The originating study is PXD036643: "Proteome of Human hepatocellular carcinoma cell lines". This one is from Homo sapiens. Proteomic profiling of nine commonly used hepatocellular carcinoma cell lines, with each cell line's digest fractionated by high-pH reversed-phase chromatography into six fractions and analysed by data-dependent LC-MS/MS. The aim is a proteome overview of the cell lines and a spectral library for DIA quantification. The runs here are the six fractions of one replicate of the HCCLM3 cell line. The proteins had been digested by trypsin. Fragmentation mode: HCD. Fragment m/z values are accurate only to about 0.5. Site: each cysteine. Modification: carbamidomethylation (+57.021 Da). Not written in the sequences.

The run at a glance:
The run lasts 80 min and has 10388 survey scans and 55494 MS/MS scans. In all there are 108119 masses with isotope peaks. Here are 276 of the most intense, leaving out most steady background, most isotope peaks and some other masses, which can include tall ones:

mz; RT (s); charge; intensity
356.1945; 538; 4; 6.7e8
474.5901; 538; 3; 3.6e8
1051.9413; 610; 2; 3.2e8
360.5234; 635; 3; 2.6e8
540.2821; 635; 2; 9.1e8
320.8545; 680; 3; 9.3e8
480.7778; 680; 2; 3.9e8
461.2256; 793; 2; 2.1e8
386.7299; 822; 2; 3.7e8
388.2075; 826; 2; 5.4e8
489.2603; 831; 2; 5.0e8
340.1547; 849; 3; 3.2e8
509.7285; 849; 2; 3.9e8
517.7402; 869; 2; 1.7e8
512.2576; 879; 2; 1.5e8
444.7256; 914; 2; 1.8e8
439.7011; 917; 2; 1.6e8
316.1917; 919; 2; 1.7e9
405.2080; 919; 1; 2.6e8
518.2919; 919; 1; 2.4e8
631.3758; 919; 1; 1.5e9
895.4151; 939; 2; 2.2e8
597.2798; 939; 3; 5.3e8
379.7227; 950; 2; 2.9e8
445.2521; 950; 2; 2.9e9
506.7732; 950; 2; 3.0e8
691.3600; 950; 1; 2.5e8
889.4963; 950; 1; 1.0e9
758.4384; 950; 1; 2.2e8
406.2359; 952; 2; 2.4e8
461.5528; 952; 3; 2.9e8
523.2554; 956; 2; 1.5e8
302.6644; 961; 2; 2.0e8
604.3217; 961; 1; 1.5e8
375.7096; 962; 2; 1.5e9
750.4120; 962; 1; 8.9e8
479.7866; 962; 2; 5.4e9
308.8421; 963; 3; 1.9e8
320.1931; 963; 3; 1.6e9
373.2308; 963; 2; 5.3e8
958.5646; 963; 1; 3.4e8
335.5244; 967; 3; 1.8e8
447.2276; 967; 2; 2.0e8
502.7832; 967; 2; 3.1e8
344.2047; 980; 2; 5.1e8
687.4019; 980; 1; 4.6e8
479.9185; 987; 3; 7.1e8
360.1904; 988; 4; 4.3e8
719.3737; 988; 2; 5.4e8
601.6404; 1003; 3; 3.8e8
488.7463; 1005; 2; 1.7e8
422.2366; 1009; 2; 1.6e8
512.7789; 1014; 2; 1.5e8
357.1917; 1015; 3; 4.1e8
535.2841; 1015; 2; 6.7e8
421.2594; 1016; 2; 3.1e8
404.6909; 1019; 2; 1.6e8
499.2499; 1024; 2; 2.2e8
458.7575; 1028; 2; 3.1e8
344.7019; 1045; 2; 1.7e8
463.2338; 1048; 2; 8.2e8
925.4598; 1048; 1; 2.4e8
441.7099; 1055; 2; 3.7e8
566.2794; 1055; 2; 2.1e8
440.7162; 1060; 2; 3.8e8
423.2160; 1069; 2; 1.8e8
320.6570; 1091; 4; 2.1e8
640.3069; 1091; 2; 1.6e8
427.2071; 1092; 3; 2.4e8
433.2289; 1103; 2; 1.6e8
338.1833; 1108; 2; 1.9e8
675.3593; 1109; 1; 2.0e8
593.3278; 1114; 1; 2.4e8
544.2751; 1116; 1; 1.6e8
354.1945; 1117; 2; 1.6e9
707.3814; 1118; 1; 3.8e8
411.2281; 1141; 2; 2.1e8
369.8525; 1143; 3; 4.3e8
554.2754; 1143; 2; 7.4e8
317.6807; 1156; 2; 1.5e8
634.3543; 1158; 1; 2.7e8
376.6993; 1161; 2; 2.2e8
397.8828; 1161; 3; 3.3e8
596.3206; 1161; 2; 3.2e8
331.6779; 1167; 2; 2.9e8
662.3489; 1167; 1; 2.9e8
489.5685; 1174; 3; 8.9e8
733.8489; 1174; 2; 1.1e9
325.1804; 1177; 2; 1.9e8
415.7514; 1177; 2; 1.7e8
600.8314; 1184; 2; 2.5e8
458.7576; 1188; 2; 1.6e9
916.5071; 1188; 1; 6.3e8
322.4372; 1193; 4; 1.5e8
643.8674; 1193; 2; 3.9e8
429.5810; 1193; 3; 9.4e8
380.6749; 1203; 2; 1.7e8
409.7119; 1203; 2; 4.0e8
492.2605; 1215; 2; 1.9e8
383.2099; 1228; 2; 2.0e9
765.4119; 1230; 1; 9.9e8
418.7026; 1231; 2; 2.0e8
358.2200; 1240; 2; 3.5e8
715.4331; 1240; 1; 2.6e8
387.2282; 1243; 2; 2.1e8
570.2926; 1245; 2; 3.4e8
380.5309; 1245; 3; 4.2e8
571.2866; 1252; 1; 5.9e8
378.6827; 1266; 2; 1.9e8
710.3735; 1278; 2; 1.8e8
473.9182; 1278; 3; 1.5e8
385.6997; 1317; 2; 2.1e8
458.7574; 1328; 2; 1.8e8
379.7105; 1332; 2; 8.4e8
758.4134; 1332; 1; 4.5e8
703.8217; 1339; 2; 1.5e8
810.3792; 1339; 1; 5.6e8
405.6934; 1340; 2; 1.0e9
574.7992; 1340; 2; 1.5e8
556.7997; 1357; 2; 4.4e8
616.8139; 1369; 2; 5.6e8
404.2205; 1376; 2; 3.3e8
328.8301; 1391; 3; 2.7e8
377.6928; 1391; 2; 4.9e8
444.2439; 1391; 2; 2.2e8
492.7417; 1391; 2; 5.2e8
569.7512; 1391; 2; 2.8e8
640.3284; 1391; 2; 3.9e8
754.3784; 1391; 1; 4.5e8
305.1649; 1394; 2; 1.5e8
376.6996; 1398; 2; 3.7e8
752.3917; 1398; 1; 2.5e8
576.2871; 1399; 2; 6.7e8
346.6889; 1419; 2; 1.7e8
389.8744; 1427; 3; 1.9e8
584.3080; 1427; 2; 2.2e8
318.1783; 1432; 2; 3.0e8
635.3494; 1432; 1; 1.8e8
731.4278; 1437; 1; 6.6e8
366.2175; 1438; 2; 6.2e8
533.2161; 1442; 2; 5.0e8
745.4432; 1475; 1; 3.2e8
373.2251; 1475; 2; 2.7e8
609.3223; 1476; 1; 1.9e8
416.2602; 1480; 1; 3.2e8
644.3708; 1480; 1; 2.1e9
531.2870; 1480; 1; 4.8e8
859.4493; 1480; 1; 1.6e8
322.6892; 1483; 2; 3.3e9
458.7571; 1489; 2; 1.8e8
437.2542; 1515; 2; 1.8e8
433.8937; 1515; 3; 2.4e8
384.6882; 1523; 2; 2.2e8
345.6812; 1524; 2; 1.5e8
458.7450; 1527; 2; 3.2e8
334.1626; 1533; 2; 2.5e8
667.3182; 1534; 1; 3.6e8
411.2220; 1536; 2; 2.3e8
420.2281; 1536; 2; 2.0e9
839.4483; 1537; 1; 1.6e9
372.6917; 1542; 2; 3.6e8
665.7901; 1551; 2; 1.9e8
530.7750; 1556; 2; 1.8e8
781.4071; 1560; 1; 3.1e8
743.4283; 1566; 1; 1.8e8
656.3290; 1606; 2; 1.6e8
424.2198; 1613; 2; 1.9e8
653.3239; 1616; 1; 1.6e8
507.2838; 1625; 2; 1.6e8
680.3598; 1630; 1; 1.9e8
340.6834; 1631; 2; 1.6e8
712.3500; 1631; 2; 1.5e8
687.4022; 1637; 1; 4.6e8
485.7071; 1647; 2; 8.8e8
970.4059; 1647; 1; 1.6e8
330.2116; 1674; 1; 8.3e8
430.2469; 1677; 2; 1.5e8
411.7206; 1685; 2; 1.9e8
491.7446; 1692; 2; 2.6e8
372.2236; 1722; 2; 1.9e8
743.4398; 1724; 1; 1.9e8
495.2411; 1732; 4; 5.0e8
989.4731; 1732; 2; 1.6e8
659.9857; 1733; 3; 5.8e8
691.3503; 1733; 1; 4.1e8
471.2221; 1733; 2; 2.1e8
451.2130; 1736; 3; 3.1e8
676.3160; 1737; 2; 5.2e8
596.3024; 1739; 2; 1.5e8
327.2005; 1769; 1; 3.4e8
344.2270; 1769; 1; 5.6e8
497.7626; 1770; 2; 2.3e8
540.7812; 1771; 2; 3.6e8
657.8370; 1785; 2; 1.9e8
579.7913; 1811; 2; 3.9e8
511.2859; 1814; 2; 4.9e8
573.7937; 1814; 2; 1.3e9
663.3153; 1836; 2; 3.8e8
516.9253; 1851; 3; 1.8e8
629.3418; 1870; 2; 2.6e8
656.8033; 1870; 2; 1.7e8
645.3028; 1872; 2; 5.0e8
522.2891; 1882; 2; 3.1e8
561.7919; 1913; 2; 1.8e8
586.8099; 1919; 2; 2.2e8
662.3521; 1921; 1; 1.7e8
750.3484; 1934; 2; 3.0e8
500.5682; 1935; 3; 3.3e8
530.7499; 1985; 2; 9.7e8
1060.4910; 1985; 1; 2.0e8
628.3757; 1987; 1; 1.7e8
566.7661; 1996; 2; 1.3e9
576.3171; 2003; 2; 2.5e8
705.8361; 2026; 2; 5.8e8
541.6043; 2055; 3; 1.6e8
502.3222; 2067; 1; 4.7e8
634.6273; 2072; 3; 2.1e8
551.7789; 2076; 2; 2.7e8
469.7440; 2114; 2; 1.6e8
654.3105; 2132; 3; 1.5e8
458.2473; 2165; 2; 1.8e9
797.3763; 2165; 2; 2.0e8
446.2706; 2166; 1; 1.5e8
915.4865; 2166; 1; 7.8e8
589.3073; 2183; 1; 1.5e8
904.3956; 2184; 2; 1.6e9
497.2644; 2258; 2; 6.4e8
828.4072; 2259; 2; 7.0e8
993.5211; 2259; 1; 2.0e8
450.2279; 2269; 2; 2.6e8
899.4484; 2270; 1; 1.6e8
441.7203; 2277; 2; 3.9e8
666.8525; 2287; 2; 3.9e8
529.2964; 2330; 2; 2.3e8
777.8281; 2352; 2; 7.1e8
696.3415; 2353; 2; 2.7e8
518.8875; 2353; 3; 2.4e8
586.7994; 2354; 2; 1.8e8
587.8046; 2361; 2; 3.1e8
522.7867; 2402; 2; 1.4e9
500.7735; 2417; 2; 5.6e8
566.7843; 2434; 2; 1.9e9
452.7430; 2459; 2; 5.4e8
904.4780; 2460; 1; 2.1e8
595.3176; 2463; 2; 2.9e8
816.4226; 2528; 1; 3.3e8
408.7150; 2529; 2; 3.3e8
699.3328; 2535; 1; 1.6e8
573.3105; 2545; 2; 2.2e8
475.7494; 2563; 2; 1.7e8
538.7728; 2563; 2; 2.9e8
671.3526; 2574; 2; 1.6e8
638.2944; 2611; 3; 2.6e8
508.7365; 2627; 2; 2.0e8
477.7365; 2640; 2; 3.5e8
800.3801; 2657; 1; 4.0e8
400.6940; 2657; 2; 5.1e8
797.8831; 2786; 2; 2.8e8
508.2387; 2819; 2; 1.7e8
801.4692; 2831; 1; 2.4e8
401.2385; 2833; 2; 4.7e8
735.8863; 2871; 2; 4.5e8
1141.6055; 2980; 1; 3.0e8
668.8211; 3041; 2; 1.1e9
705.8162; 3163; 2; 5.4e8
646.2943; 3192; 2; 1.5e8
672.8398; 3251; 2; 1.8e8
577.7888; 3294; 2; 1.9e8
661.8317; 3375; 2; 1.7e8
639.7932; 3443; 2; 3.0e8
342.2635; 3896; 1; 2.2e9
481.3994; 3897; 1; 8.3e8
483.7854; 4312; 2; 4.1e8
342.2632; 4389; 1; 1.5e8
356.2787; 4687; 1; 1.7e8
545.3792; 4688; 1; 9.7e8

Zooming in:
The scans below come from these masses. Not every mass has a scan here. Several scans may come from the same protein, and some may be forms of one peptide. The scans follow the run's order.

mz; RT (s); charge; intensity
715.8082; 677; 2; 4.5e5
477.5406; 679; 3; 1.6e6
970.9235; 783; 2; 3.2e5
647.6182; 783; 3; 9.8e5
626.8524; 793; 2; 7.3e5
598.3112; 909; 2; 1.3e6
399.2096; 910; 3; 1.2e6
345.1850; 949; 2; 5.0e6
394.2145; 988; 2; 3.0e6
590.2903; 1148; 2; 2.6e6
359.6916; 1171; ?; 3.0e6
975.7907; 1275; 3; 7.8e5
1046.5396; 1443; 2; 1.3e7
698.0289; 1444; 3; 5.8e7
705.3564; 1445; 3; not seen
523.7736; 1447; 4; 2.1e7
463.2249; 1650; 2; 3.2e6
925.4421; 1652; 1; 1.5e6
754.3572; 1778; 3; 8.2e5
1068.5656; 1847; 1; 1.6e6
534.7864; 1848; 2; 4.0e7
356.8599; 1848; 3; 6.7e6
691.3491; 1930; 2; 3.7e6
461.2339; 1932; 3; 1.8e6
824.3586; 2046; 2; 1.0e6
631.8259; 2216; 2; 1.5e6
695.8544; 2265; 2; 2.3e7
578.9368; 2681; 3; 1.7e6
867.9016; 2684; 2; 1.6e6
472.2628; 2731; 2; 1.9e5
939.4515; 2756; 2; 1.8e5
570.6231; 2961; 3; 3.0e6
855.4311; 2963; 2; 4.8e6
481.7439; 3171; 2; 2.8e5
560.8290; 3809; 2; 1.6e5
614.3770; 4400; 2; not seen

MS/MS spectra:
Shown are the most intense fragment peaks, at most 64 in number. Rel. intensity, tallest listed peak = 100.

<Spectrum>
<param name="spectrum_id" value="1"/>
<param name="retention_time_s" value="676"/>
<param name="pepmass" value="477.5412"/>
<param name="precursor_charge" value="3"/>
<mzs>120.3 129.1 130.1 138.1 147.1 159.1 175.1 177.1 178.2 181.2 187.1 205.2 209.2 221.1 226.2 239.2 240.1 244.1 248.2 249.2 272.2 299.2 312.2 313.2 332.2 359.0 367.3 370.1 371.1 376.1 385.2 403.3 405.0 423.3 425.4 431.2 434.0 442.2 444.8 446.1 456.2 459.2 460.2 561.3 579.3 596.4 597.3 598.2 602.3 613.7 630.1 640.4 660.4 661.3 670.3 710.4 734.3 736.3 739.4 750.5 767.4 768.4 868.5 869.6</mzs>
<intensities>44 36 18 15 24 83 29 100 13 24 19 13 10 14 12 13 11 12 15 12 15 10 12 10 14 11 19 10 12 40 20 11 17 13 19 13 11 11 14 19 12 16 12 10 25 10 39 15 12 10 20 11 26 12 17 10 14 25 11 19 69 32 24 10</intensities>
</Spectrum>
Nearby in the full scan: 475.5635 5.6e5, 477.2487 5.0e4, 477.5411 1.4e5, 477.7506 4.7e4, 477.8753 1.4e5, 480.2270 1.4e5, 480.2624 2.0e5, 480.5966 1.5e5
Peak labels: 147.1 -> y1 +K, 248.2 -> y2 +T, 385.2 -> y3 +H, 597.3 -> y5 +PD, 734.3 -> y6 +H, 403.3 -> y7(2+) +A, 613.7 -> y11(2+), 205.2 -> b2 +GF, 129.1 -> y1-H2O, 579.3 -> y5-H2O, 187.1 -> b2-H2O, 177.1 -> a2, 120.3 -> Imm-F, 598.2 -> y5 isotope
Match: GFSSSCAHPDHTK (prob. 99%)

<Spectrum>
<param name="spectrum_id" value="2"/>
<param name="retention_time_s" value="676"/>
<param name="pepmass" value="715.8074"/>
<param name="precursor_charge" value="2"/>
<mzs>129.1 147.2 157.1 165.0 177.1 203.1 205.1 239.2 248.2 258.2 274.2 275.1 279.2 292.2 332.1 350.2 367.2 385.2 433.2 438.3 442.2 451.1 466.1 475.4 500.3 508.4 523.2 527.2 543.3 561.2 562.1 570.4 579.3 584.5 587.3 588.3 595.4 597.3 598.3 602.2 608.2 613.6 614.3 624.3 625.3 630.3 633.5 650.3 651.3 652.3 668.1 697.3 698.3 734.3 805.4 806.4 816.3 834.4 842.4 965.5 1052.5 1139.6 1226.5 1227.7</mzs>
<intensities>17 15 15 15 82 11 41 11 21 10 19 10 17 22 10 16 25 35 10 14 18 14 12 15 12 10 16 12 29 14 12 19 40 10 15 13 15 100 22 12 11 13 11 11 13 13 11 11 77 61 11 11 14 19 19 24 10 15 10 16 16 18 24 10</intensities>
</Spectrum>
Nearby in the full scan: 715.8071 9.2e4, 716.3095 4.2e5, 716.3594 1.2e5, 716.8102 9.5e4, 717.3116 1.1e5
The same neutral mass as scan 1, at another charge and at about the same time. Recurring here: scan 1's b2, y1, y2, y3, y5 and y6.
Peak labels: 147.2 -> y1 +K, 248.2 -> y2 +T, 385.2 -> y3 +H, 500.3 -> y4 +D, 597.3 -> y5 +P, 734.3 -> y6 +H, 805.4 -> y7 +A, 965.5 -> y8 +C, 1052.5 -> y9 +S, 1139.6 -> y10 +S, 570.4 -> y10(2+), 1226.5 -> y11 +S, 205.1 -> b2 +GF, 292.2 -> b3 +S, 466.1 -> b5 +SS, 697.3 -> b7 +CA, 834.4 -> b8 +H, 129.1 -> y1-H2O, 367.2 -> y3-H2O, 579.3 -> y5-H2O, 274.2 -> b3-H2O, 608.2 -> b6-H2O, 816.3 -> b8-H2O, 177.1 -> a2, 438.3 -> a5, 806.4 -> a8, 598.3 -> y5 isotope, 1227.7 -> y11 isotope
Match: GFSSSCAHPDHTK (prob. 99%)

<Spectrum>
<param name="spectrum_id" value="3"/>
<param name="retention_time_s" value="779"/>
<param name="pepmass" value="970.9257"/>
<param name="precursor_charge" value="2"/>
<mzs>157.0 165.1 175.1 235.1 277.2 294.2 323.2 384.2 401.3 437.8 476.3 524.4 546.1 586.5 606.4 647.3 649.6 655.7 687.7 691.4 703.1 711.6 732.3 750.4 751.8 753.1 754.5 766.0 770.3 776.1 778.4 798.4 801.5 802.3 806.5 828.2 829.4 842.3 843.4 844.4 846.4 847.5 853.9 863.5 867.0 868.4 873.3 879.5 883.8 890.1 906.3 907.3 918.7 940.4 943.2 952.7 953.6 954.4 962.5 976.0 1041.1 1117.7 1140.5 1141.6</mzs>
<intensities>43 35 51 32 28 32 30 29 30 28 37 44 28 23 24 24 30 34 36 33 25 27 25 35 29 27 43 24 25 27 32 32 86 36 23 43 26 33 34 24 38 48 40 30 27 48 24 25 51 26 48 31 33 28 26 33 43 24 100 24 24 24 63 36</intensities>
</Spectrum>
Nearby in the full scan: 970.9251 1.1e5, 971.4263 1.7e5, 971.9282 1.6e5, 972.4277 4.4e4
Peak labels: 175.1 -> y1 +R, 401.3 -> y3 +PE, 586.5 -> y5 +AN, 801.5 -> y7 +NT, 1117.7 -> y11, 776.1 -> y14(2+) +LCC, 294.2 -> b2 +RH, 1140.5 -> b10, 384.2 -> y3-NH3, 277.2 -> b2-NH3, 647.3 -> b5-NH3, 806.5 -> b6-H2O, 863.5 -> b7-H2O, 802.3 -> y7 isotope, 1141.6 -> b10 isotope
Match: RHPLCCGSGDNTANPER (prob. 99%)

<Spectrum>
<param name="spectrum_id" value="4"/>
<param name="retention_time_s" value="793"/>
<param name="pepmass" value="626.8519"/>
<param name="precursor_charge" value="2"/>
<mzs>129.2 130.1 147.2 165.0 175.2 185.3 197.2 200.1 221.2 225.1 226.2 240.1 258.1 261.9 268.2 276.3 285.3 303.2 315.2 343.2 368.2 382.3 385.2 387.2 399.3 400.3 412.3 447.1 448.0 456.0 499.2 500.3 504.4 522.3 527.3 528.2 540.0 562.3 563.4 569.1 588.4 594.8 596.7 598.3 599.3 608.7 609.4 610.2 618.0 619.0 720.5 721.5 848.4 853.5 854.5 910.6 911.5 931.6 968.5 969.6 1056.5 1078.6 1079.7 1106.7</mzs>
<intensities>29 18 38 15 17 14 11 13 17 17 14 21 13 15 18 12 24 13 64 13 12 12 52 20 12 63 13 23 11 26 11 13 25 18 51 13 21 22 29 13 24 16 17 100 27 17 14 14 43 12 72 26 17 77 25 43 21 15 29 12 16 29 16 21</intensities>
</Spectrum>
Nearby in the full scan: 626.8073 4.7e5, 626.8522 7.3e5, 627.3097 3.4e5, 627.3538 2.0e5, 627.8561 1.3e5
Peak labels: 147.2 -> y1 +K, 343.2 -> y3 +PV, 400.3 -> y4 +G, 258.1 -> y5(2+) +D, 315.2 -> y6(2+) +N, 968.5 -> y9 +PLE, 285.3 -> b2 +KR, 382.3 -> b3 +P, 853.5 -> b7, 910.6 -> b8 +G, 1106.7 -> b10 +PV, 129.2 -> y1-H2O, 268.2 -> b2-NH3, 720.5 -> b6-H2O, 1078.6 -> a10, 618.0 -> precursor-H2O(2+), 911.5 -> b8 isotope, 969.6 -> y9 isotope
Match: KRPLENDGPVK (prob. 99%)

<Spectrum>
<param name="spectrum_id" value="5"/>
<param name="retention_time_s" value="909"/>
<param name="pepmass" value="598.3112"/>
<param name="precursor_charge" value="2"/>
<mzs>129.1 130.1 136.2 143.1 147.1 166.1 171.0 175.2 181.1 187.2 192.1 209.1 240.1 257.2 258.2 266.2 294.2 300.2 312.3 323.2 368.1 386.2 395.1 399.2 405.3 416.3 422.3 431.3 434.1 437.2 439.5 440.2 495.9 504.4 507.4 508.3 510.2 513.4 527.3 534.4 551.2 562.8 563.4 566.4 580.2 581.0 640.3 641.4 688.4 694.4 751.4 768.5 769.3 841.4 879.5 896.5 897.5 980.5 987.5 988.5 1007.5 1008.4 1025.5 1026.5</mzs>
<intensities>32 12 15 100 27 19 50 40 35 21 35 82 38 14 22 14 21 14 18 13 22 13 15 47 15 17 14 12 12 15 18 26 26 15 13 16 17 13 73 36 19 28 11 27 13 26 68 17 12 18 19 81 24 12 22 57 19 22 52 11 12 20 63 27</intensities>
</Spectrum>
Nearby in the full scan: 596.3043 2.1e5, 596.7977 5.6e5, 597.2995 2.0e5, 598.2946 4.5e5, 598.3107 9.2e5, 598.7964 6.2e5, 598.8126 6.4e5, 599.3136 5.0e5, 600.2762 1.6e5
Peak labels: 175.2 -> y1 +R, 312.3 -> y2 +H, 399.2 -> y3 +S, 527.3 -> y4 +Q, 640.3 -> y5 +I, 768.5 -> y6 +Q, 896.5 -> y7 +Q, 1025.5 -> y8 +E, 513.4 -> y8(2+), 562.8 -> y9(2+) +V, 171.0 -> b2 +AV, 300.2 -> b3 +E, 294.2 -> y2-H2O, 510.2 -> y4-NH3, 751.4 -> y6-NH3, 879.5 -> y7-NH3, 1007.5 -> y8-H2O, 143.1 -> a2, 641.4 -> y5 isotope, 769.3 -> y6 isotope, 897.5 -> y7 isotope, 1026.5 -> y8 isotope
Match: AVEQQIQSHR (prob. 99%)

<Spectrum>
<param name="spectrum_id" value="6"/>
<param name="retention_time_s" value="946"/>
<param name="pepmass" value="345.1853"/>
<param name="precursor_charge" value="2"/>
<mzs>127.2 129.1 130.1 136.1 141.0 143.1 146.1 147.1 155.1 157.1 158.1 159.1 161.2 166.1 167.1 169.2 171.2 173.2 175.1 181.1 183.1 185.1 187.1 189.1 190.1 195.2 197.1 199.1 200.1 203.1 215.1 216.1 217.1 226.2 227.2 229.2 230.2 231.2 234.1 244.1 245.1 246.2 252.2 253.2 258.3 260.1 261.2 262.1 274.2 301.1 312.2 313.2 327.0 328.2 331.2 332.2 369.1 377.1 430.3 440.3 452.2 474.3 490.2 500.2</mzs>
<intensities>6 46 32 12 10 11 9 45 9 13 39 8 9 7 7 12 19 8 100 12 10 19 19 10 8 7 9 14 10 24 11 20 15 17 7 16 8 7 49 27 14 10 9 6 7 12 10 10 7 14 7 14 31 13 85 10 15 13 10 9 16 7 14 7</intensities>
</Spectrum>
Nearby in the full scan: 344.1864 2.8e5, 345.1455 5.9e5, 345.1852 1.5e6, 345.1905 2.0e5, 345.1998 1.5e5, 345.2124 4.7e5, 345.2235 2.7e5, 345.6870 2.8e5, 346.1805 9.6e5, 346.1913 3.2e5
Peak labels: 147.1 -> y1 +K, 234.1 -> y2 +S, 331.2 -> y3 +P, 430.3 -> y4 +V, 129.1 -> b2 +AG, 260.1 -> b3 +M
Match: AGMVPSK (prob. 90%)

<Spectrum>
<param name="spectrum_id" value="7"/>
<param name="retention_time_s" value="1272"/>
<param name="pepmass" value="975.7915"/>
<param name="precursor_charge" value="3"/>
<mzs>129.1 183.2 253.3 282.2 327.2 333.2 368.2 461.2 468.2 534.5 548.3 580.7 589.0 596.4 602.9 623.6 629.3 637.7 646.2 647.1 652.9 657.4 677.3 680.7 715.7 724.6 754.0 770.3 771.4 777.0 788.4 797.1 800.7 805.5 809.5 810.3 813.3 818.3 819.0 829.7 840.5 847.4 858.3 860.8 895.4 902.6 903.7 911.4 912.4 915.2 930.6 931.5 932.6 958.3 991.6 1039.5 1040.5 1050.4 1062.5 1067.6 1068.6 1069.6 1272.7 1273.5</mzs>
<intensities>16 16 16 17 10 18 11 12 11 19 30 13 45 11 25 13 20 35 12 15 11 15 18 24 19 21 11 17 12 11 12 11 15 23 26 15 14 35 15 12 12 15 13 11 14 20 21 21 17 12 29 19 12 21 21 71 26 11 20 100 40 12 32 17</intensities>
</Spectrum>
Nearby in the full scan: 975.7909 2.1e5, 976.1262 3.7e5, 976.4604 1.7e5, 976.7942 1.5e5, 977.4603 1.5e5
Peak labels: 333.2 -> y3 +GEK, 548.3 -> y5 +SQ, 677.3 -> y6 +E, 805.5 -> y7 +K, 991.6 -> y9 +AD, 1062.5 -> y10 +A, 1272.7 -> y12 +PL, 657.4 -> b5, 1067.6 -> b8 +LCH, 534.5 -> b8(2+), 602.9 -> b9(2+) +H, 777.0 -> b13(2+), 129.1 -> y1-H2O, 788.4 -> y7-NH3, 253.3 -> b2-NH3, 1039.5 -> a8, 461.2 -> y4 or y8(2+), 818.3 -> y16(2+) or b14-H2O(2+), 1068.6 -> b8 isotope, 1273.5 -> y12 isotope
Match: IREEELCHHSSSSTPLAADKESQGEK (prob. 99%)

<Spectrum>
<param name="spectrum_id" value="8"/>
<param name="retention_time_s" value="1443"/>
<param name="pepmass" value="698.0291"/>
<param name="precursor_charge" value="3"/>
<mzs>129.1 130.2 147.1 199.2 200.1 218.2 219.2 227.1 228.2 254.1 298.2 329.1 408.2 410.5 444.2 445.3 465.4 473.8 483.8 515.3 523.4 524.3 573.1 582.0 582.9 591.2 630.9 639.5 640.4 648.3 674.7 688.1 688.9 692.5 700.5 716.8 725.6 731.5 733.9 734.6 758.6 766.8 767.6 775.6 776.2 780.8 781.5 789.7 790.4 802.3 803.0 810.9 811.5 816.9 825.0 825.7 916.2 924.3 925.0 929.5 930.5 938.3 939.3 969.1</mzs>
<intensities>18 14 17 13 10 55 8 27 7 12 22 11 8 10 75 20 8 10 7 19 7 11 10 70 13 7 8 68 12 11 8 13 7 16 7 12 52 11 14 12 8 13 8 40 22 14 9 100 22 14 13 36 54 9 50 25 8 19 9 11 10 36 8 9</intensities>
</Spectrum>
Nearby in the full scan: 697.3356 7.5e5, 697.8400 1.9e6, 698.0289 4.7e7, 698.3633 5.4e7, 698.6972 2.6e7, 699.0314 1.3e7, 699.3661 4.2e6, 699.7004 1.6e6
Peak labels: 147.1 -> y1 +K, 218.2 -> y2 +A, 444.2 -> y4 +PE, 515.3 -> y5 +A, 700.5 -> y7 +GQ, 408.2 -> y8(2+) +D, 254.1 -> b2 +RP, 473.8 -> b8(2+), 524.3 -> b9(2+) +T, 582.0 -> b10(2+) +D, 639.5 -> b11(2+) +D, 725.6 -> b13(2+) +DG, 789.7 -> b14(2+) +Q, 825.0 -> b15(2+) +A, 938.3 -> b17(2+) +PE, 731.5 -> b6-NH3, 688.1 -> b12-H2O(2+), 129.1 -> a1 or y1-H2O, 445.3 -> y4 isotope
Match: RPLRPQVVTDDDGQAPEAK (prob. 99%)

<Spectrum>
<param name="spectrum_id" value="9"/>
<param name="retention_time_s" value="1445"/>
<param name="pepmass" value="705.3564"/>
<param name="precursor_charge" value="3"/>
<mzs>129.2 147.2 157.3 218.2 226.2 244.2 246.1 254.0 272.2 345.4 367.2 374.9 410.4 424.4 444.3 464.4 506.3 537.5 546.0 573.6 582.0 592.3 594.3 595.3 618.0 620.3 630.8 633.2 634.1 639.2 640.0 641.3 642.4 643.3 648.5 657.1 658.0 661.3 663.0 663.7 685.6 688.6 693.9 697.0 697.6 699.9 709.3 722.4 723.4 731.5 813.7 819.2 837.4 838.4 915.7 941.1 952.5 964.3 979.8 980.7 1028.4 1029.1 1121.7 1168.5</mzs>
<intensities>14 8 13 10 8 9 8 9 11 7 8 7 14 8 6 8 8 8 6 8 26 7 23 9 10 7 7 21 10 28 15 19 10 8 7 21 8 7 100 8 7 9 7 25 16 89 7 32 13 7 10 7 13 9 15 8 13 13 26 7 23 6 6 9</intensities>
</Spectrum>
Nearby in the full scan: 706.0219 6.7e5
Relative to scan 8, the neutral mass is about 21.98 Da heavier. The peaks in common include that scan's b2, b10(2+), b11(2+), y1 and y2. Shifted by that mass: that scan's y5 to 537.5, y7 to 722.4.
Peak labels: 147.2 -> y1 +K, 218.2 -> y2 +A, 537.5 -> y5 +APE[Cation:Na], 722.4 -> y7 +GQ, 837.4 -> y8 +D, 952.5 -> y9 +D, 1168.5 -> y11 +TD, 979.8 -> y18(2+), 254.0 -> b2 +RP, 367.2 -> b3 +L, 620.3 -> b5 +RP, 374.9 -> b6(2+) +Q, 424.4 -> b7(2+) +V, 582.0 -> b10(2+) +VTD, 639.2 -> b11(2+) +D, 697.0 -> b12(2+) +D, 633.2 -> b17(3+), 648.5 -> y6-NH3, 506.3 -> b4-NH3, 731.5 -> b6-NH3, 226.2 -> a2, 129.2 -> a1 or y1-H2O, 723.4 -> y7 isotope
Match: RPLRPQVVTDDDGQAPEAK with a sodium ion in place of a proton (+21.982 Da); the site is not settled (prob. 90%)

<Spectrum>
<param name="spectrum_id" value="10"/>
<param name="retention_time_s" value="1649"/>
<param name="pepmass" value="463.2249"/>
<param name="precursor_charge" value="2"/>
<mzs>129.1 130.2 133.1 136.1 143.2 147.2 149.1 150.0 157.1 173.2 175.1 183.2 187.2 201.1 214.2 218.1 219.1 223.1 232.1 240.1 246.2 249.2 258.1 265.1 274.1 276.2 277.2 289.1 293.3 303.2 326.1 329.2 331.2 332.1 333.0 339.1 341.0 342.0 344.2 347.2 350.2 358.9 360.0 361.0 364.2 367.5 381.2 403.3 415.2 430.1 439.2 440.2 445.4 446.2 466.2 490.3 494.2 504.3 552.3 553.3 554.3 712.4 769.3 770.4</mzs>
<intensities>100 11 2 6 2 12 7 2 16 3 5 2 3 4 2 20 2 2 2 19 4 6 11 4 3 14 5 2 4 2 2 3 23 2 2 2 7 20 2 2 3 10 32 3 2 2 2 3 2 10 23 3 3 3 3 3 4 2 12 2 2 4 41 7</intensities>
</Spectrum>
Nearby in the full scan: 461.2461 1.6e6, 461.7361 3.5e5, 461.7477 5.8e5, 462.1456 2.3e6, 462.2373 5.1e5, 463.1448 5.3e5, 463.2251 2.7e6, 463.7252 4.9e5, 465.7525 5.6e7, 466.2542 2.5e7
Peak labels: 147.2 -> y1 +K, 276.2 -> y2 +E, 439.2 -> y3 +Y, 552.3 -> y4 +L, 712.4 -> y5 +C, 769.3 -> y6 +G, 157.1 -> b2 +GV, 258.1 -> y2-H2O, 129.1 -> a2, 136.1 -> Imm-Y, 440.2 -> y3 isotope, 553.3 -> y4 isotope, 770.4 -> y6 isotope
Match: GVGCLYEK (prob. 99%)

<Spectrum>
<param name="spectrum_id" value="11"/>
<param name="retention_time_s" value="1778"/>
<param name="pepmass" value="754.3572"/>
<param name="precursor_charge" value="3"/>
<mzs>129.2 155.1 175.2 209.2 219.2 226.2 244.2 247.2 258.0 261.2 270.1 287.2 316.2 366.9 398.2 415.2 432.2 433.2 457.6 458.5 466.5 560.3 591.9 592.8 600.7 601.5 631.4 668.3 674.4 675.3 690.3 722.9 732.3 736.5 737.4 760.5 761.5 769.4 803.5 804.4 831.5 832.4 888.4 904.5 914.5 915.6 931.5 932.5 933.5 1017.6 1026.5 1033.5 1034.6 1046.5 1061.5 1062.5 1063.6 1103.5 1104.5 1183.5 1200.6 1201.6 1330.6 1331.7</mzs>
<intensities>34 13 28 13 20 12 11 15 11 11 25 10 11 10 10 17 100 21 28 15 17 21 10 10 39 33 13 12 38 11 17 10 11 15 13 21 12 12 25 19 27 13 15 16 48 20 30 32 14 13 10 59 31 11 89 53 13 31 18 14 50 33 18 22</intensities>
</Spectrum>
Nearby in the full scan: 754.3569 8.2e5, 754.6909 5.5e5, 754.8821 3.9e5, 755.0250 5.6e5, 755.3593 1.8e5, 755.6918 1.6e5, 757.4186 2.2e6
Peak labels: 175.2 -> y1 +R, 432.2 -> y3 +PC, 560.3 -> y4 +K, 674.4 -> y5 +N, 931.5 -> y7 +QE, 466.5 -> y7(2+), 1046.5 -> y8 +D, 1103.5 -> y9 +G, 1200.6 -> y10 +P, 600.7 -> y10(2+), 247.2 -> b2 +FV, 631.4 -> b5 +LRD, 316.2 -> b5(2+), 760.5 -> b6 +E, 831.5 -> b7 +A, 932.5 -> b8 +T, 1061.5 -> b9 +E, 1330.6 -> b12 +PGD, 1183.5 -> y10-NH3, 591.9 -> y10-H2O(2+), 219.2 -> a2, 803.5 -> y6 or a7, 914.5 -> b8-H2O or y7-NH3, 433.2 -> y3 isotope, 675.3 -> y5 isotope, 761.5 -> b6 isotope, 832.4 -> b7 isotope, 933.5 -> b8 isotope, 1062.5 -> b9 isotope, 1104.5 -> y9 isotope, 1201.6 -> y10 isotope
Match: FVLRDEATEPGDQENKPCR (prob. 99%)

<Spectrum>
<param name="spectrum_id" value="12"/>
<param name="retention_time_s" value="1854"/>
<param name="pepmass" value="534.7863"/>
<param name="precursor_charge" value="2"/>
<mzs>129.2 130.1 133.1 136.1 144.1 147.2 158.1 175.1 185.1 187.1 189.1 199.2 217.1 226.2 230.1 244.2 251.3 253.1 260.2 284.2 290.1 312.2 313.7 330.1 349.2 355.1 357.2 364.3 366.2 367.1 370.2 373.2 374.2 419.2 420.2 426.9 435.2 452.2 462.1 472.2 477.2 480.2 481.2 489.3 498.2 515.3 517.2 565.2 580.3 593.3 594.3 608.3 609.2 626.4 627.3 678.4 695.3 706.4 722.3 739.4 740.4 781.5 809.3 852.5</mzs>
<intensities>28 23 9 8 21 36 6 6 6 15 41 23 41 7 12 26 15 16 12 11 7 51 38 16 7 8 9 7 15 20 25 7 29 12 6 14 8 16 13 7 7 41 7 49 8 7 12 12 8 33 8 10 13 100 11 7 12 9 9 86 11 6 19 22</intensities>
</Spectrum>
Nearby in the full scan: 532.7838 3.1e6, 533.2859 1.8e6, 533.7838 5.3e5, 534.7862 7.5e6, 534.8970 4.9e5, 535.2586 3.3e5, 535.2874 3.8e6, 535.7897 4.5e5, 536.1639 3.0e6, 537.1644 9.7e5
Peak labels: 147.2 -> y1 +K, 260.2 -> y2 +L, 374.2 -> y3 +N, 489.3 -> y4 +D, 626.4 -> y5 +H, 313.7 -> y5(2+), 739.4 -> y6 +L, 370.2 -> y6(2+), 852.5 -> y7 +I, 426.9 -> y7(2+), 477.2 -> y8(2+) +T, 217.1 -> b2 +DT, 330.1 -> b3 +I, 580.3 -> b5 +LH, 695.3 -> b6 +D, 809.3 -> b7 +N, 129.2 -> y1-H2O, 357.2 -> y3-NH3, 472.2 -> y4-NH3, 608.3 -> y5-H2O, 609.2 -> y5-NH3, 722.3 -> y6-NH3, 199.2 -> b2-H2O, 312.2 -> b3-H2O, 189.1 -> a2, 781.5 -> a7, 627.3 -> y5 isotope, 740.4 -> y6 isotope
Match: DTILHDNLK (prob. 99%)

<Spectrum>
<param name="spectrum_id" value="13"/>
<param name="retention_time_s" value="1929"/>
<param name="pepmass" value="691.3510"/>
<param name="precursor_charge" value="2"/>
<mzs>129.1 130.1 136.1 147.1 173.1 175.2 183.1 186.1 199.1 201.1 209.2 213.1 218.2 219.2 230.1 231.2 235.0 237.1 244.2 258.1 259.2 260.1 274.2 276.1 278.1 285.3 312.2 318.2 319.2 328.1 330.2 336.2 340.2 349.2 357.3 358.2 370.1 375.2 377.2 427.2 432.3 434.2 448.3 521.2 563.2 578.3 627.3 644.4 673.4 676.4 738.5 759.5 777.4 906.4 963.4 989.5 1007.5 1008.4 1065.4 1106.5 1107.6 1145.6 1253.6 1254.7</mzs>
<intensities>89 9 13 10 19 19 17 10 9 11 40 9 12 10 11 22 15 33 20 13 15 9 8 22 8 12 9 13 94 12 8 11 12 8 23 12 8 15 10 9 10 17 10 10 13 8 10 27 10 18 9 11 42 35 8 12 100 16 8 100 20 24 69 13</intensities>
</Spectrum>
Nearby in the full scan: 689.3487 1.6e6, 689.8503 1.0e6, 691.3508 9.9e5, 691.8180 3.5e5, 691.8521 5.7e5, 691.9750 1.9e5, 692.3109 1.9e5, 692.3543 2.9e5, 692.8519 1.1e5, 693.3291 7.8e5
Peak labels: 175.2 -> y1 +R, 319.2 -> y3 +GS, 434.2 -> y4 +D, 563.2 -> y5 +E, 676.4 -> y6 +L, 777.4 -> y7 +T, 906.4 -> y8 +E, 1007.5 -> y9 +T, 1106.5 -> y10 +V, 1253.6 -> y11 +F, 276.1 -> b2 +KF, 375.2 -> b3 +V, 244.2 -> y2-H2O, 989.5 -> y9-H2O, 259.2 -> b2-NH3, 357.3 -> b3-H2O, 448.3 -> a4, 1008.4 -> y9 isotope, 1107.6 -> y10 isotope, 1254.7 -> y11 isotope
Match: KFVTETLEDGSR (prob. 99%)

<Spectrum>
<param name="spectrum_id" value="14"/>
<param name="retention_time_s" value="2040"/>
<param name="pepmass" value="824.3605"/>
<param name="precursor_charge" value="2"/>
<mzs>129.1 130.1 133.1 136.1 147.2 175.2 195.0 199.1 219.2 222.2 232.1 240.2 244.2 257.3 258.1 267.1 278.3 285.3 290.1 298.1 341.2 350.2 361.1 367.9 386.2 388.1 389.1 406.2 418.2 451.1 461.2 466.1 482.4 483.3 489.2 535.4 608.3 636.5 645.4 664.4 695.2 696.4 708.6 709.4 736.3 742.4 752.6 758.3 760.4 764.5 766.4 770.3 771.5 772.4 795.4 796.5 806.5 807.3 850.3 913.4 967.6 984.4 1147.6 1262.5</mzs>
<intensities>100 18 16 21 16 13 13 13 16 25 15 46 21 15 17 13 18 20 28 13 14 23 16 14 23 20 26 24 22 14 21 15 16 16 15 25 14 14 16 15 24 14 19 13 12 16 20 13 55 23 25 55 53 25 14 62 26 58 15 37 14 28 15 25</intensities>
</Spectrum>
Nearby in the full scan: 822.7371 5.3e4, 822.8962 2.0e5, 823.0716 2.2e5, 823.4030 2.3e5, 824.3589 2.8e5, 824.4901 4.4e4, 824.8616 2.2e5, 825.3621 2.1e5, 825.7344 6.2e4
Peak labels: 147.2 -> y1 +K, 278.3 -> y2 +M, 406.2 -> y3 +Q, 535.4 -> y4 +E, 695.2 -> y5 +C, 766.4 -> y6 +A, 913.4 -> y7 +F, 984.4 -> y8 +A, 1147.6 -> y9 +Y, 1262.5 -> y10 +D, 258.1 -> b2 +EK, 386.2 -> b3 +Q, 129.1 -> y1-H2O, 240.2 -> b2-H2O, 136.1 -> Imm-Y
Match: EKQDYAFACEQMK (prob. 98%)

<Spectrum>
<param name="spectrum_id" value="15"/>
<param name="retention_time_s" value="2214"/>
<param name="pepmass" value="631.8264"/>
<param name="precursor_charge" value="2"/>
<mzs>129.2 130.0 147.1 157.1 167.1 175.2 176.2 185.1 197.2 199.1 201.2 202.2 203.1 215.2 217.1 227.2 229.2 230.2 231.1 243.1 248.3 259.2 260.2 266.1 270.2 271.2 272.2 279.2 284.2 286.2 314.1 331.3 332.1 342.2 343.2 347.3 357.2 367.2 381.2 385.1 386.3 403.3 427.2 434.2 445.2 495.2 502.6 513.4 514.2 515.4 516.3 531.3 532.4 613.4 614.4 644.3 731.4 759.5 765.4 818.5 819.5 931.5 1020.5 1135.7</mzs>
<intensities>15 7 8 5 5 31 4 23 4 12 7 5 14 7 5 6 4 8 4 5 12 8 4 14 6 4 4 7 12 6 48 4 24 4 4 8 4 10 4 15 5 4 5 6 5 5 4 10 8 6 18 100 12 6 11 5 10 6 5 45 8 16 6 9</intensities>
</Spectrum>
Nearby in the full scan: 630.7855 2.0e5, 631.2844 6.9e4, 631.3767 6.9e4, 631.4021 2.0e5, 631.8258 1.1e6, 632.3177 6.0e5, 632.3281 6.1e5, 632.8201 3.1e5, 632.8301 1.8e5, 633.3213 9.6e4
Peak labels: 147.1 -> y1 +K, 248.3 -> y2 +T, 347.3 -> y3 +V, 434.2 -> y4 +S, 531.3 -> y5 +P, 731.4 -> y7 +TV, 818.5 -> y8 +S, 931.5 -> y9 +L, 203.1 -> b2 +DS, 332.1 -> b3 +E, 445.2 -> b4 +L, 129.2 -> y1-H2O, 230.2 -> y2-H2O, 513.4 -> y5-H2O, 613.4 -> y6-NH3, 185.1 -> b2-H2O, 314.1 -> b3-H2O, 427.2 -> b4-H2O, 175.2 -> a2, 819.5 -> y8 isotope
Match: DSELSTVPSVTK (prob. 99%)

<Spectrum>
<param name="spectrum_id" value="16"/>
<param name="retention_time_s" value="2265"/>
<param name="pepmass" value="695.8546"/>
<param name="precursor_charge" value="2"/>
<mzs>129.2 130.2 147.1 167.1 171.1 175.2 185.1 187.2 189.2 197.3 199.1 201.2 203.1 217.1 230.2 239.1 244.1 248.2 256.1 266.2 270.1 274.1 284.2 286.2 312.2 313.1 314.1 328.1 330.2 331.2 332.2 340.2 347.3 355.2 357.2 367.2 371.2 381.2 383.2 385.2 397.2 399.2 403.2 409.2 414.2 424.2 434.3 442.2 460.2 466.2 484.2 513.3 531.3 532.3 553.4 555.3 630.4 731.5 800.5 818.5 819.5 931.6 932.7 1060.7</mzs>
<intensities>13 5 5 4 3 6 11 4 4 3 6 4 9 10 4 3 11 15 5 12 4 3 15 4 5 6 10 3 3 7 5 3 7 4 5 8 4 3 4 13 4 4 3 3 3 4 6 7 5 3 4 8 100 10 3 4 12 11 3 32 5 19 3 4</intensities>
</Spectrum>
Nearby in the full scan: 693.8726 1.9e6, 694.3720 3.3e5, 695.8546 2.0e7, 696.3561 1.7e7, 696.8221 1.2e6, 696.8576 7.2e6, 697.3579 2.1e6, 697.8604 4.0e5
Against scan 15, the neutral mass is about 128.06 Da heavier. Shared peaks include scan 15's y1, y2, y3, y4, y5, y7, y8 and y9. Shifted by that mass: scan 15's b2 to 331.2 (b4 here), b3 to 460.2 (b5 here).
Peak labels: 147.1 -> y1 +K, 248.2 -> y2 +T, 347.3 -> y3 +V, 434.3 -> y4 +S, 531.3 -> y5 +P, 630.4 -> y6 +V, 731.5 -> y7 +T, 818.5 -> y8 +S, 931.6 -> y9 +L, 1060.7 -> y10 +E, 244.1 -> b3 +GAD, 331.2 -> b4 +S, 460.2 -> b5 +E, 230.2 -> y2-H2O, 330.2 -> y3-NH3, 513.3 -> y5-H2O, 800.5 -> y8-H2O, 313.1 -> b4-H2O, 314.1 -> b4-NH3, 442.2 -> b5-H2O, 555.3 -> b6-H2O, 129.2 -> b2 or y1-H2O, 532.3 -> y5 isotope, 819.5 -> y8 isotope, 932.7 -> y9 isotope
Match: GADSELSTVPSVTK (prob. 99%)

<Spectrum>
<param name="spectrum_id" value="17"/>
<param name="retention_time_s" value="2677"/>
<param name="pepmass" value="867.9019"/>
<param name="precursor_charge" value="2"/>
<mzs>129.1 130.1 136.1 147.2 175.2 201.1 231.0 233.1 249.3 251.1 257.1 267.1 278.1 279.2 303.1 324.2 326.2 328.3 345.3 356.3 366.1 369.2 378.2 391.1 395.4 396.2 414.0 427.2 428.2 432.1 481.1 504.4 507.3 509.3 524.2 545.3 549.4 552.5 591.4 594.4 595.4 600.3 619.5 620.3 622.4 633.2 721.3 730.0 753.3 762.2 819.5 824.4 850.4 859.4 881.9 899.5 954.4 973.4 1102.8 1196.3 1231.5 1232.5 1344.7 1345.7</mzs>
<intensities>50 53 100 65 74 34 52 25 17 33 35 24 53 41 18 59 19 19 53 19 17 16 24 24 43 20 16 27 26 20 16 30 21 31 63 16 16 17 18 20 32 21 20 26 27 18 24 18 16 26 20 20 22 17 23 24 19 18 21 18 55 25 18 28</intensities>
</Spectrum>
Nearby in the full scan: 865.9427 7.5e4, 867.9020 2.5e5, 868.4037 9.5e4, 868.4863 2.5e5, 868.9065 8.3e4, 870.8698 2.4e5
Peak labels: 147.2 -> y1 +K, 278.1 -> y2 +M, 391.1 -> y3 +L, 504.4 -> y4 +L, 633.2 -> y5 +E, 762.2 -> y6 +E, 899.5 -> y7 +H, 366.1 -> b3 +YDS, 481.1 -> b4 +D, 595.4 -> b5 +N, 973.4 -> b8 +LQH, 1231.5 -> b10 +EE, 1344.7 -> b11 +L, 129.1 -> y1-H2O, 251.1 -> a2, 1232.5 -> b10 isotope
Match: YDSDNLQHEELLMK (prob. 99%)

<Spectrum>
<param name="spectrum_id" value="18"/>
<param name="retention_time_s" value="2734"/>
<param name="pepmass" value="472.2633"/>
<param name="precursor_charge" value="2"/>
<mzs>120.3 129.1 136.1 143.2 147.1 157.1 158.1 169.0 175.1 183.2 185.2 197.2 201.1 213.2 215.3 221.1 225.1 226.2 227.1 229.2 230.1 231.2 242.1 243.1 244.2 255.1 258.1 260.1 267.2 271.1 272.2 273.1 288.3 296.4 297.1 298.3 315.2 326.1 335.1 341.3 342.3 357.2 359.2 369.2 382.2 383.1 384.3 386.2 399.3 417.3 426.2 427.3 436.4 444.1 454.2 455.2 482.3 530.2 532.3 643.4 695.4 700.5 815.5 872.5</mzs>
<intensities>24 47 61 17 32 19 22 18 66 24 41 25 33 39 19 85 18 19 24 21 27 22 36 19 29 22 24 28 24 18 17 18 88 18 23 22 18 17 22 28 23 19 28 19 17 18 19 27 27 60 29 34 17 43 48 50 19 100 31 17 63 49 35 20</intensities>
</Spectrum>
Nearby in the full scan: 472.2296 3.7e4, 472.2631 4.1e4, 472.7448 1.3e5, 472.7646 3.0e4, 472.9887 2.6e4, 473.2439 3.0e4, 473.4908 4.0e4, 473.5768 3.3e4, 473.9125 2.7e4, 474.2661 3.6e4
Peak labels: 147.1 -> y1 +K, 315.2 -> y3 +AP, 386.2 -> y4 +A, 700.5 -> y7 +DAK, 815.5 -> y8 +D, 359.2 -> b3 +KDD, 129.1 -> y1-H2O, 369.2 -> y4-NH3, 227.1 -> b2-NH3, 341.3 -> b3-H2O, 226.2 -> b2-H2O or y2-H2O, 244.2 -> y2 or b2
Match: KDDAKAAPK (prob. 50%) or KEKENAPK (prob. 45%)
Different peptides fit this precursor.

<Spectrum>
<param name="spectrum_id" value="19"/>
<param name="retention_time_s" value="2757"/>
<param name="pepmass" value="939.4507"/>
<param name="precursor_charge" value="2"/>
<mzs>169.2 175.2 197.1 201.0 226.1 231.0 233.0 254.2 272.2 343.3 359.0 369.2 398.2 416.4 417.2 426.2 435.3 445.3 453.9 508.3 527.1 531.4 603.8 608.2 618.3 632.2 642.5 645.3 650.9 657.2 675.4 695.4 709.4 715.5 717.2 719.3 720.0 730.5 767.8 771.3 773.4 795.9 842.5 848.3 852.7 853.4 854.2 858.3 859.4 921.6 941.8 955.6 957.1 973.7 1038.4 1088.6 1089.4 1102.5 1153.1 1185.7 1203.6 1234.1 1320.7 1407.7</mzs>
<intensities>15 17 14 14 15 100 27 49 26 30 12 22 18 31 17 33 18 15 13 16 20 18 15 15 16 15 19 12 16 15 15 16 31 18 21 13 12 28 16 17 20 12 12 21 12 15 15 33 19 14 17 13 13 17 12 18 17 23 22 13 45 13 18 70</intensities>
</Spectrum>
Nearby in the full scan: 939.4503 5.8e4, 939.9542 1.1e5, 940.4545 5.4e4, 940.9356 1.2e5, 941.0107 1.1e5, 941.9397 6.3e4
Peak labels: 175.2 -> y1 +R, 416.4 -> y3 +IQ, 531.4 -> y4 +D, 730.5 -> y6 +AQ, 858.3 -> y7 +Q, 1102.5 -> y9 +ED, 1203.6 -> y10 +T, 1407.7 -> y12 +GF, 272.2 -> b3 +ASL, 343.3 -> b4 +A, 675.4 -> b7 +QGF, 398.2 -> y3-H2O, 254.2 -> b3-H2O, 859.4 -> y7 isotope
Match: ASLAQGFTEDQAQDIQR (prob. 99%)

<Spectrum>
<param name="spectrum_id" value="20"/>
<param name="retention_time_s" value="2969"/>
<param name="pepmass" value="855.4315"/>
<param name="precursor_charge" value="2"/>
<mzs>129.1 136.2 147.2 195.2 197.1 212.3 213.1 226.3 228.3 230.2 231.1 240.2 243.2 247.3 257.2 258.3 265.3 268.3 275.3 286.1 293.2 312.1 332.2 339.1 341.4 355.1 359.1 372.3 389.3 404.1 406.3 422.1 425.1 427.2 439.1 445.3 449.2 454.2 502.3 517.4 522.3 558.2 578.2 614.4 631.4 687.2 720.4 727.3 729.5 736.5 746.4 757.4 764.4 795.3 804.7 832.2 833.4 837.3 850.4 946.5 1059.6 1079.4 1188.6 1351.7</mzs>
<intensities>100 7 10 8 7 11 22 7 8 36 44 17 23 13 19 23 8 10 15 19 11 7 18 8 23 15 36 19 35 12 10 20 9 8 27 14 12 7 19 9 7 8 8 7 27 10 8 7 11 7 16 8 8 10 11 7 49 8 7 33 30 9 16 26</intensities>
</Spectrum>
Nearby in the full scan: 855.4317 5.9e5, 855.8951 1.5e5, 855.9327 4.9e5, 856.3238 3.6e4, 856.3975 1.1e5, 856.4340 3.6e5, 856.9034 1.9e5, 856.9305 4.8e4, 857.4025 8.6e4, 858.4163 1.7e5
Peak labels: 147.2 -> y1 +K, 275.3 -> y2 +Q, 389.3 -> y3 +N, 502.3 -> y4 +L, 631.4 -> y5 +E, 833.4 -> y7 +SD, 946.5 -> y8 +L, 1059.6 -> y9 +L, 1188.6 -> y10 +E, 1351.7 -> y11 +Y, 230.2 -> b2 +TK, 359.1 -> b3 +E, 522.3 -> b4 +Y, 764.4 -> b6 +EL, 1079.4 -> b9 +LSD, 129.1 -> y1-H2O, 257.2 -> y2-H2O, 258.3 -> y2-NH3, 372.3 -> y3-NH3, 614.4 -> y5-NH3, 212.3 -> b2-H2O, 213.1 -> b2-NH3, 736.5 -> a6, 746.4 -> y6 or b6-H2O, 136.2 -> Imm-Y
Match: TKEYELLSDELNQK (prob. 99%)

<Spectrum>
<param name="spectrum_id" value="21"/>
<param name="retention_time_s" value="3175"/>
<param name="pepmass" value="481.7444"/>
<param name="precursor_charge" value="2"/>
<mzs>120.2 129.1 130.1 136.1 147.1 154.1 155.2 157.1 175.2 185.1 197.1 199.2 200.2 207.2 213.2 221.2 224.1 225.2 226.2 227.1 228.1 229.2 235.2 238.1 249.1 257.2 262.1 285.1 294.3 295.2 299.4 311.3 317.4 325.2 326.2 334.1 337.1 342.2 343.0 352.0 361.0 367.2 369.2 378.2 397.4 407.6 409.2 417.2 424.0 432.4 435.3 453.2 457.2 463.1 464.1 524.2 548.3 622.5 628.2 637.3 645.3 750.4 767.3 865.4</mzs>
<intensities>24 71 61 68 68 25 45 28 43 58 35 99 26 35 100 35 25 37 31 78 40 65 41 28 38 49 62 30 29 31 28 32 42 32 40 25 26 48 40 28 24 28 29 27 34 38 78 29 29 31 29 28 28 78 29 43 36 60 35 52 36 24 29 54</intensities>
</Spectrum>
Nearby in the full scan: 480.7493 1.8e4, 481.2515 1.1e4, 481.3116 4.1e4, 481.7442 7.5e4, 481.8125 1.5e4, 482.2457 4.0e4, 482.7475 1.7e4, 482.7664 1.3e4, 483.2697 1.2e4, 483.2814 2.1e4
Peak labels: 147.1 -> y1 +K, 262.1 -> y2 +D, 409.2 -> y3 +F, 524.2 -> y4 +D, 637.3 -> y5 +I, 750.4 -> y6 +L, 865.4 -> y7 +D, 213.2 -> b2 +PD, 326.2 -> b3 +L, 129.1 -> y1-H2O, 185.1 -> a2, 120.2 -> Imm-F
Match: PDLIDFDK (prob. 99%)

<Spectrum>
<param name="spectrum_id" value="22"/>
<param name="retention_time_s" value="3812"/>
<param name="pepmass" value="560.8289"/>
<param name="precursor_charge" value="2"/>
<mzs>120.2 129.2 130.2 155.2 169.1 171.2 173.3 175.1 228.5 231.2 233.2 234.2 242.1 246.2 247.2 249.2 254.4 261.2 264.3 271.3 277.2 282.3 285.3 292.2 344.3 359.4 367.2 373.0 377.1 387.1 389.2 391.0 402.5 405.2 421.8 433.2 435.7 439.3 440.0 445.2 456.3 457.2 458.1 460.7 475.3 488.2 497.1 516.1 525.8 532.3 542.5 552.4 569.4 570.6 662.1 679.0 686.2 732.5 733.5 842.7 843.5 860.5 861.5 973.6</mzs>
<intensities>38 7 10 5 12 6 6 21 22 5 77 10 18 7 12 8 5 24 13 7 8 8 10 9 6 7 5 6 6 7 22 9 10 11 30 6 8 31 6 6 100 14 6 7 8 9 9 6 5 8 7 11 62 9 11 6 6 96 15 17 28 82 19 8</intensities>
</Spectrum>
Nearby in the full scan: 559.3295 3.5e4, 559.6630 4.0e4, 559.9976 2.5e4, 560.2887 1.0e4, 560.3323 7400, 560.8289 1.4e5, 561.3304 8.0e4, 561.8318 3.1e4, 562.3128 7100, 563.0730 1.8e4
Peak labels: 175.1 -> y1 +R, 359.4 -> y3 +AI, 456.3 -> y4 +P, 569.4 -> y5 +L, 285.3 -> y5(2+), 732.5 -> y6 +Y, 860.5 -> y7 +Q, 973.6 -> y8 +L, 261.2 -> b2 +FL, 389.2 -> b3 +Q, 439.3 -> y4-NH3, 843.5 -> y7-NH3, 233.2 -> a2, 457.2 -> y4 isotope, 733.5 -> y6 isotope, 861.5 -> y7 isotope
Match: FLQYLPAIR (prob. 99%)

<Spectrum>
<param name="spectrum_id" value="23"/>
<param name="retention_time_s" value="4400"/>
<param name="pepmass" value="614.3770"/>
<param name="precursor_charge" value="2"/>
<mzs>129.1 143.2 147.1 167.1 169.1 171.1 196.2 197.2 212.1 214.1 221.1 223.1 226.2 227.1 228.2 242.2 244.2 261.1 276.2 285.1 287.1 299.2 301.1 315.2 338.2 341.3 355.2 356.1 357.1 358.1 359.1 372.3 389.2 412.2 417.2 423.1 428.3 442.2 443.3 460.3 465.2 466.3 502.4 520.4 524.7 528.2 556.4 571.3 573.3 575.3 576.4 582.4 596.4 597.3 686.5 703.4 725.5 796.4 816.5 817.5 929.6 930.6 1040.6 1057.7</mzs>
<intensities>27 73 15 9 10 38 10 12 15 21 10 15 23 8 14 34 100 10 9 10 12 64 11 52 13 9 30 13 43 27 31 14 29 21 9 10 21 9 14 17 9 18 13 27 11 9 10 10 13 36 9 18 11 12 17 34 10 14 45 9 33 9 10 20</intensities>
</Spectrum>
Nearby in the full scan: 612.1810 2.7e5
Peak labels: 147.1 -> y1 +K, 244.2 -> y2 +P, 315.2 -> y3 +A, 428.3 -> y4 +L, 575.3 -> y5 +F, 703.4 -> y6 +Q, 816.5 -> y7 +L, 929.6 -> y8 +L, 1057.7 -> y9 +Q, 171.1 -> b2 +AV, 299.2 -> b3 +Q, 412.2 -> b4 +L, 129.1 -> y1-H2O, 226.2 -> y2-H2O, 1040.6 -> y9-NH3, 143.2 -> a2, 576.4 -> y5 isotope, 817.5 -> y7 isotope, 930.6 -> y8 isotope
Match: AVQLLQFLAPK (prob. 99%)

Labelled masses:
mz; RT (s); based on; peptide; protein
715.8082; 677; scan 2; GFSSSCAHPDHTK; DHX30
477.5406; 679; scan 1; GFSSSCAHPDHTK; DHX30
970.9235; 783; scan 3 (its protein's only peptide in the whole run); RHPLCCGSGDNTANPER; R3HDM1 (rests on one peptide)
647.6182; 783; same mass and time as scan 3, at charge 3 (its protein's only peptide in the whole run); RHPLCCGSGDNTANPER; R3HDM1 (rests on one peptide)
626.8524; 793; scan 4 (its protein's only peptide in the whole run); KRPLENDGPVK; MSH3 (rests on one peptide)
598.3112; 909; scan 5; AVEQQIQSHR; KIF5B
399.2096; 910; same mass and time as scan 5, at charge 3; AVEQQIQSHR; KIF5B
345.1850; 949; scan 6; AGMVPSK; MAVS
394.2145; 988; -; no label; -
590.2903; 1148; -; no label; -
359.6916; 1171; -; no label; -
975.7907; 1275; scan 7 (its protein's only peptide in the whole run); IREEELCHHSSSSTPLAADKESQGEK; POM121C (rests on one peptide)
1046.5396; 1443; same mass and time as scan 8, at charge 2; RPLRPQVVTDDDGQAPEAK; APMAP
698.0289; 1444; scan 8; RPLRPQVVTDDDGQAPEAK; APMAP
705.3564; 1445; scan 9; RPLRPQVVTDDDGQAPEAK plus a sodium ion in place of a proton (+21.982 Da), site not determined; APMAP
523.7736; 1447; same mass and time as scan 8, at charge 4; RPLRPQVVTDDDGQAPEAK; APMAP
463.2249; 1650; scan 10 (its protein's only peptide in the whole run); GVGCLYEK; NOL8 (rests on one peptide)
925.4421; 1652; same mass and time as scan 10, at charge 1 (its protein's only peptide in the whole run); GVGCLYEK; NOL8 (rests on one peptide)
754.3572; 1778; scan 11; FVLRDEATEPGDQENKPCR; HTT
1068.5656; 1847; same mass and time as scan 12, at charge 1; DTILHDNLK; GNA13
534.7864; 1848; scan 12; DTILHDNLK; GNA13
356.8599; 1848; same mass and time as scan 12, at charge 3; DTILHDNLK; GNA13
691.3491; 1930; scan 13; KFVTETLEDGSR; TEX10
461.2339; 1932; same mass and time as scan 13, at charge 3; KFVTETLEDGSR; TEX10
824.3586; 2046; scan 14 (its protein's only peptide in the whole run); EKQDYAFACEQMK; LENG8 (rests on one peptide)
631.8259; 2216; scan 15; DSELSTVPSVTK; NOP2
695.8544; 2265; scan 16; GADSELSTVPSVTK; NOP2
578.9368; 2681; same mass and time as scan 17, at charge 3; YDSDNLQHEELLMK; ELMOD2
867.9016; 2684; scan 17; YDSDNLQHEELLMK; ELMOD2
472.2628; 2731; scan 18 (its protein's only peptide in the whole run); KDDAKAAPK (uncertain); MYL3, if the peptide is right (rests on one peptide)
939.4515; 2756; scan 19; ASLAQGFTEDQAQDIQR; FANCG
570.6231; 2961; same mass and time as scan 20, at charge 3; TKEYELLSDELNQK; KIF5B
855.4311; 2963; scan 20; TKEYELLSDELNQK; KIF5B
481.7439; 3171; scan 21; PDLIDFDK; SPTBN1 (or a close relative)
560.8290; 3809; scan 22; FLQYLPAIR; GNA13
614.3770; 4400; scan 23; AVQLLQFLAPK; TEX10

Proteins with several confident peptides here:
- Scans 5 and 20: 2 peptides of Kinesin-1 heavy chain (KIF5B, P33176). These scans cover residues 513-526 and 700-709 of its 963 residues.
- Scans 12 and 22: 2 peptides of Guanine nucleotide-binding protein subunit alpha-13 (GNA13, Q14344). These scans cover residues 142-150 and 364-372 of its 377 residues.
- Scans 13 and 23: 2 peptides of Testis-expressed protein 10 (TEX10, Q9NXF1). These scans cover residues 118-128 and 462-473 of its 929 residues.
- Scans 15 and 16: 2 peptides of 28S rRNA (cytosine(4447)-C(5))-methyltransferase (NOP2, P46087). These scans cover residues 656-669 of its 812 residues.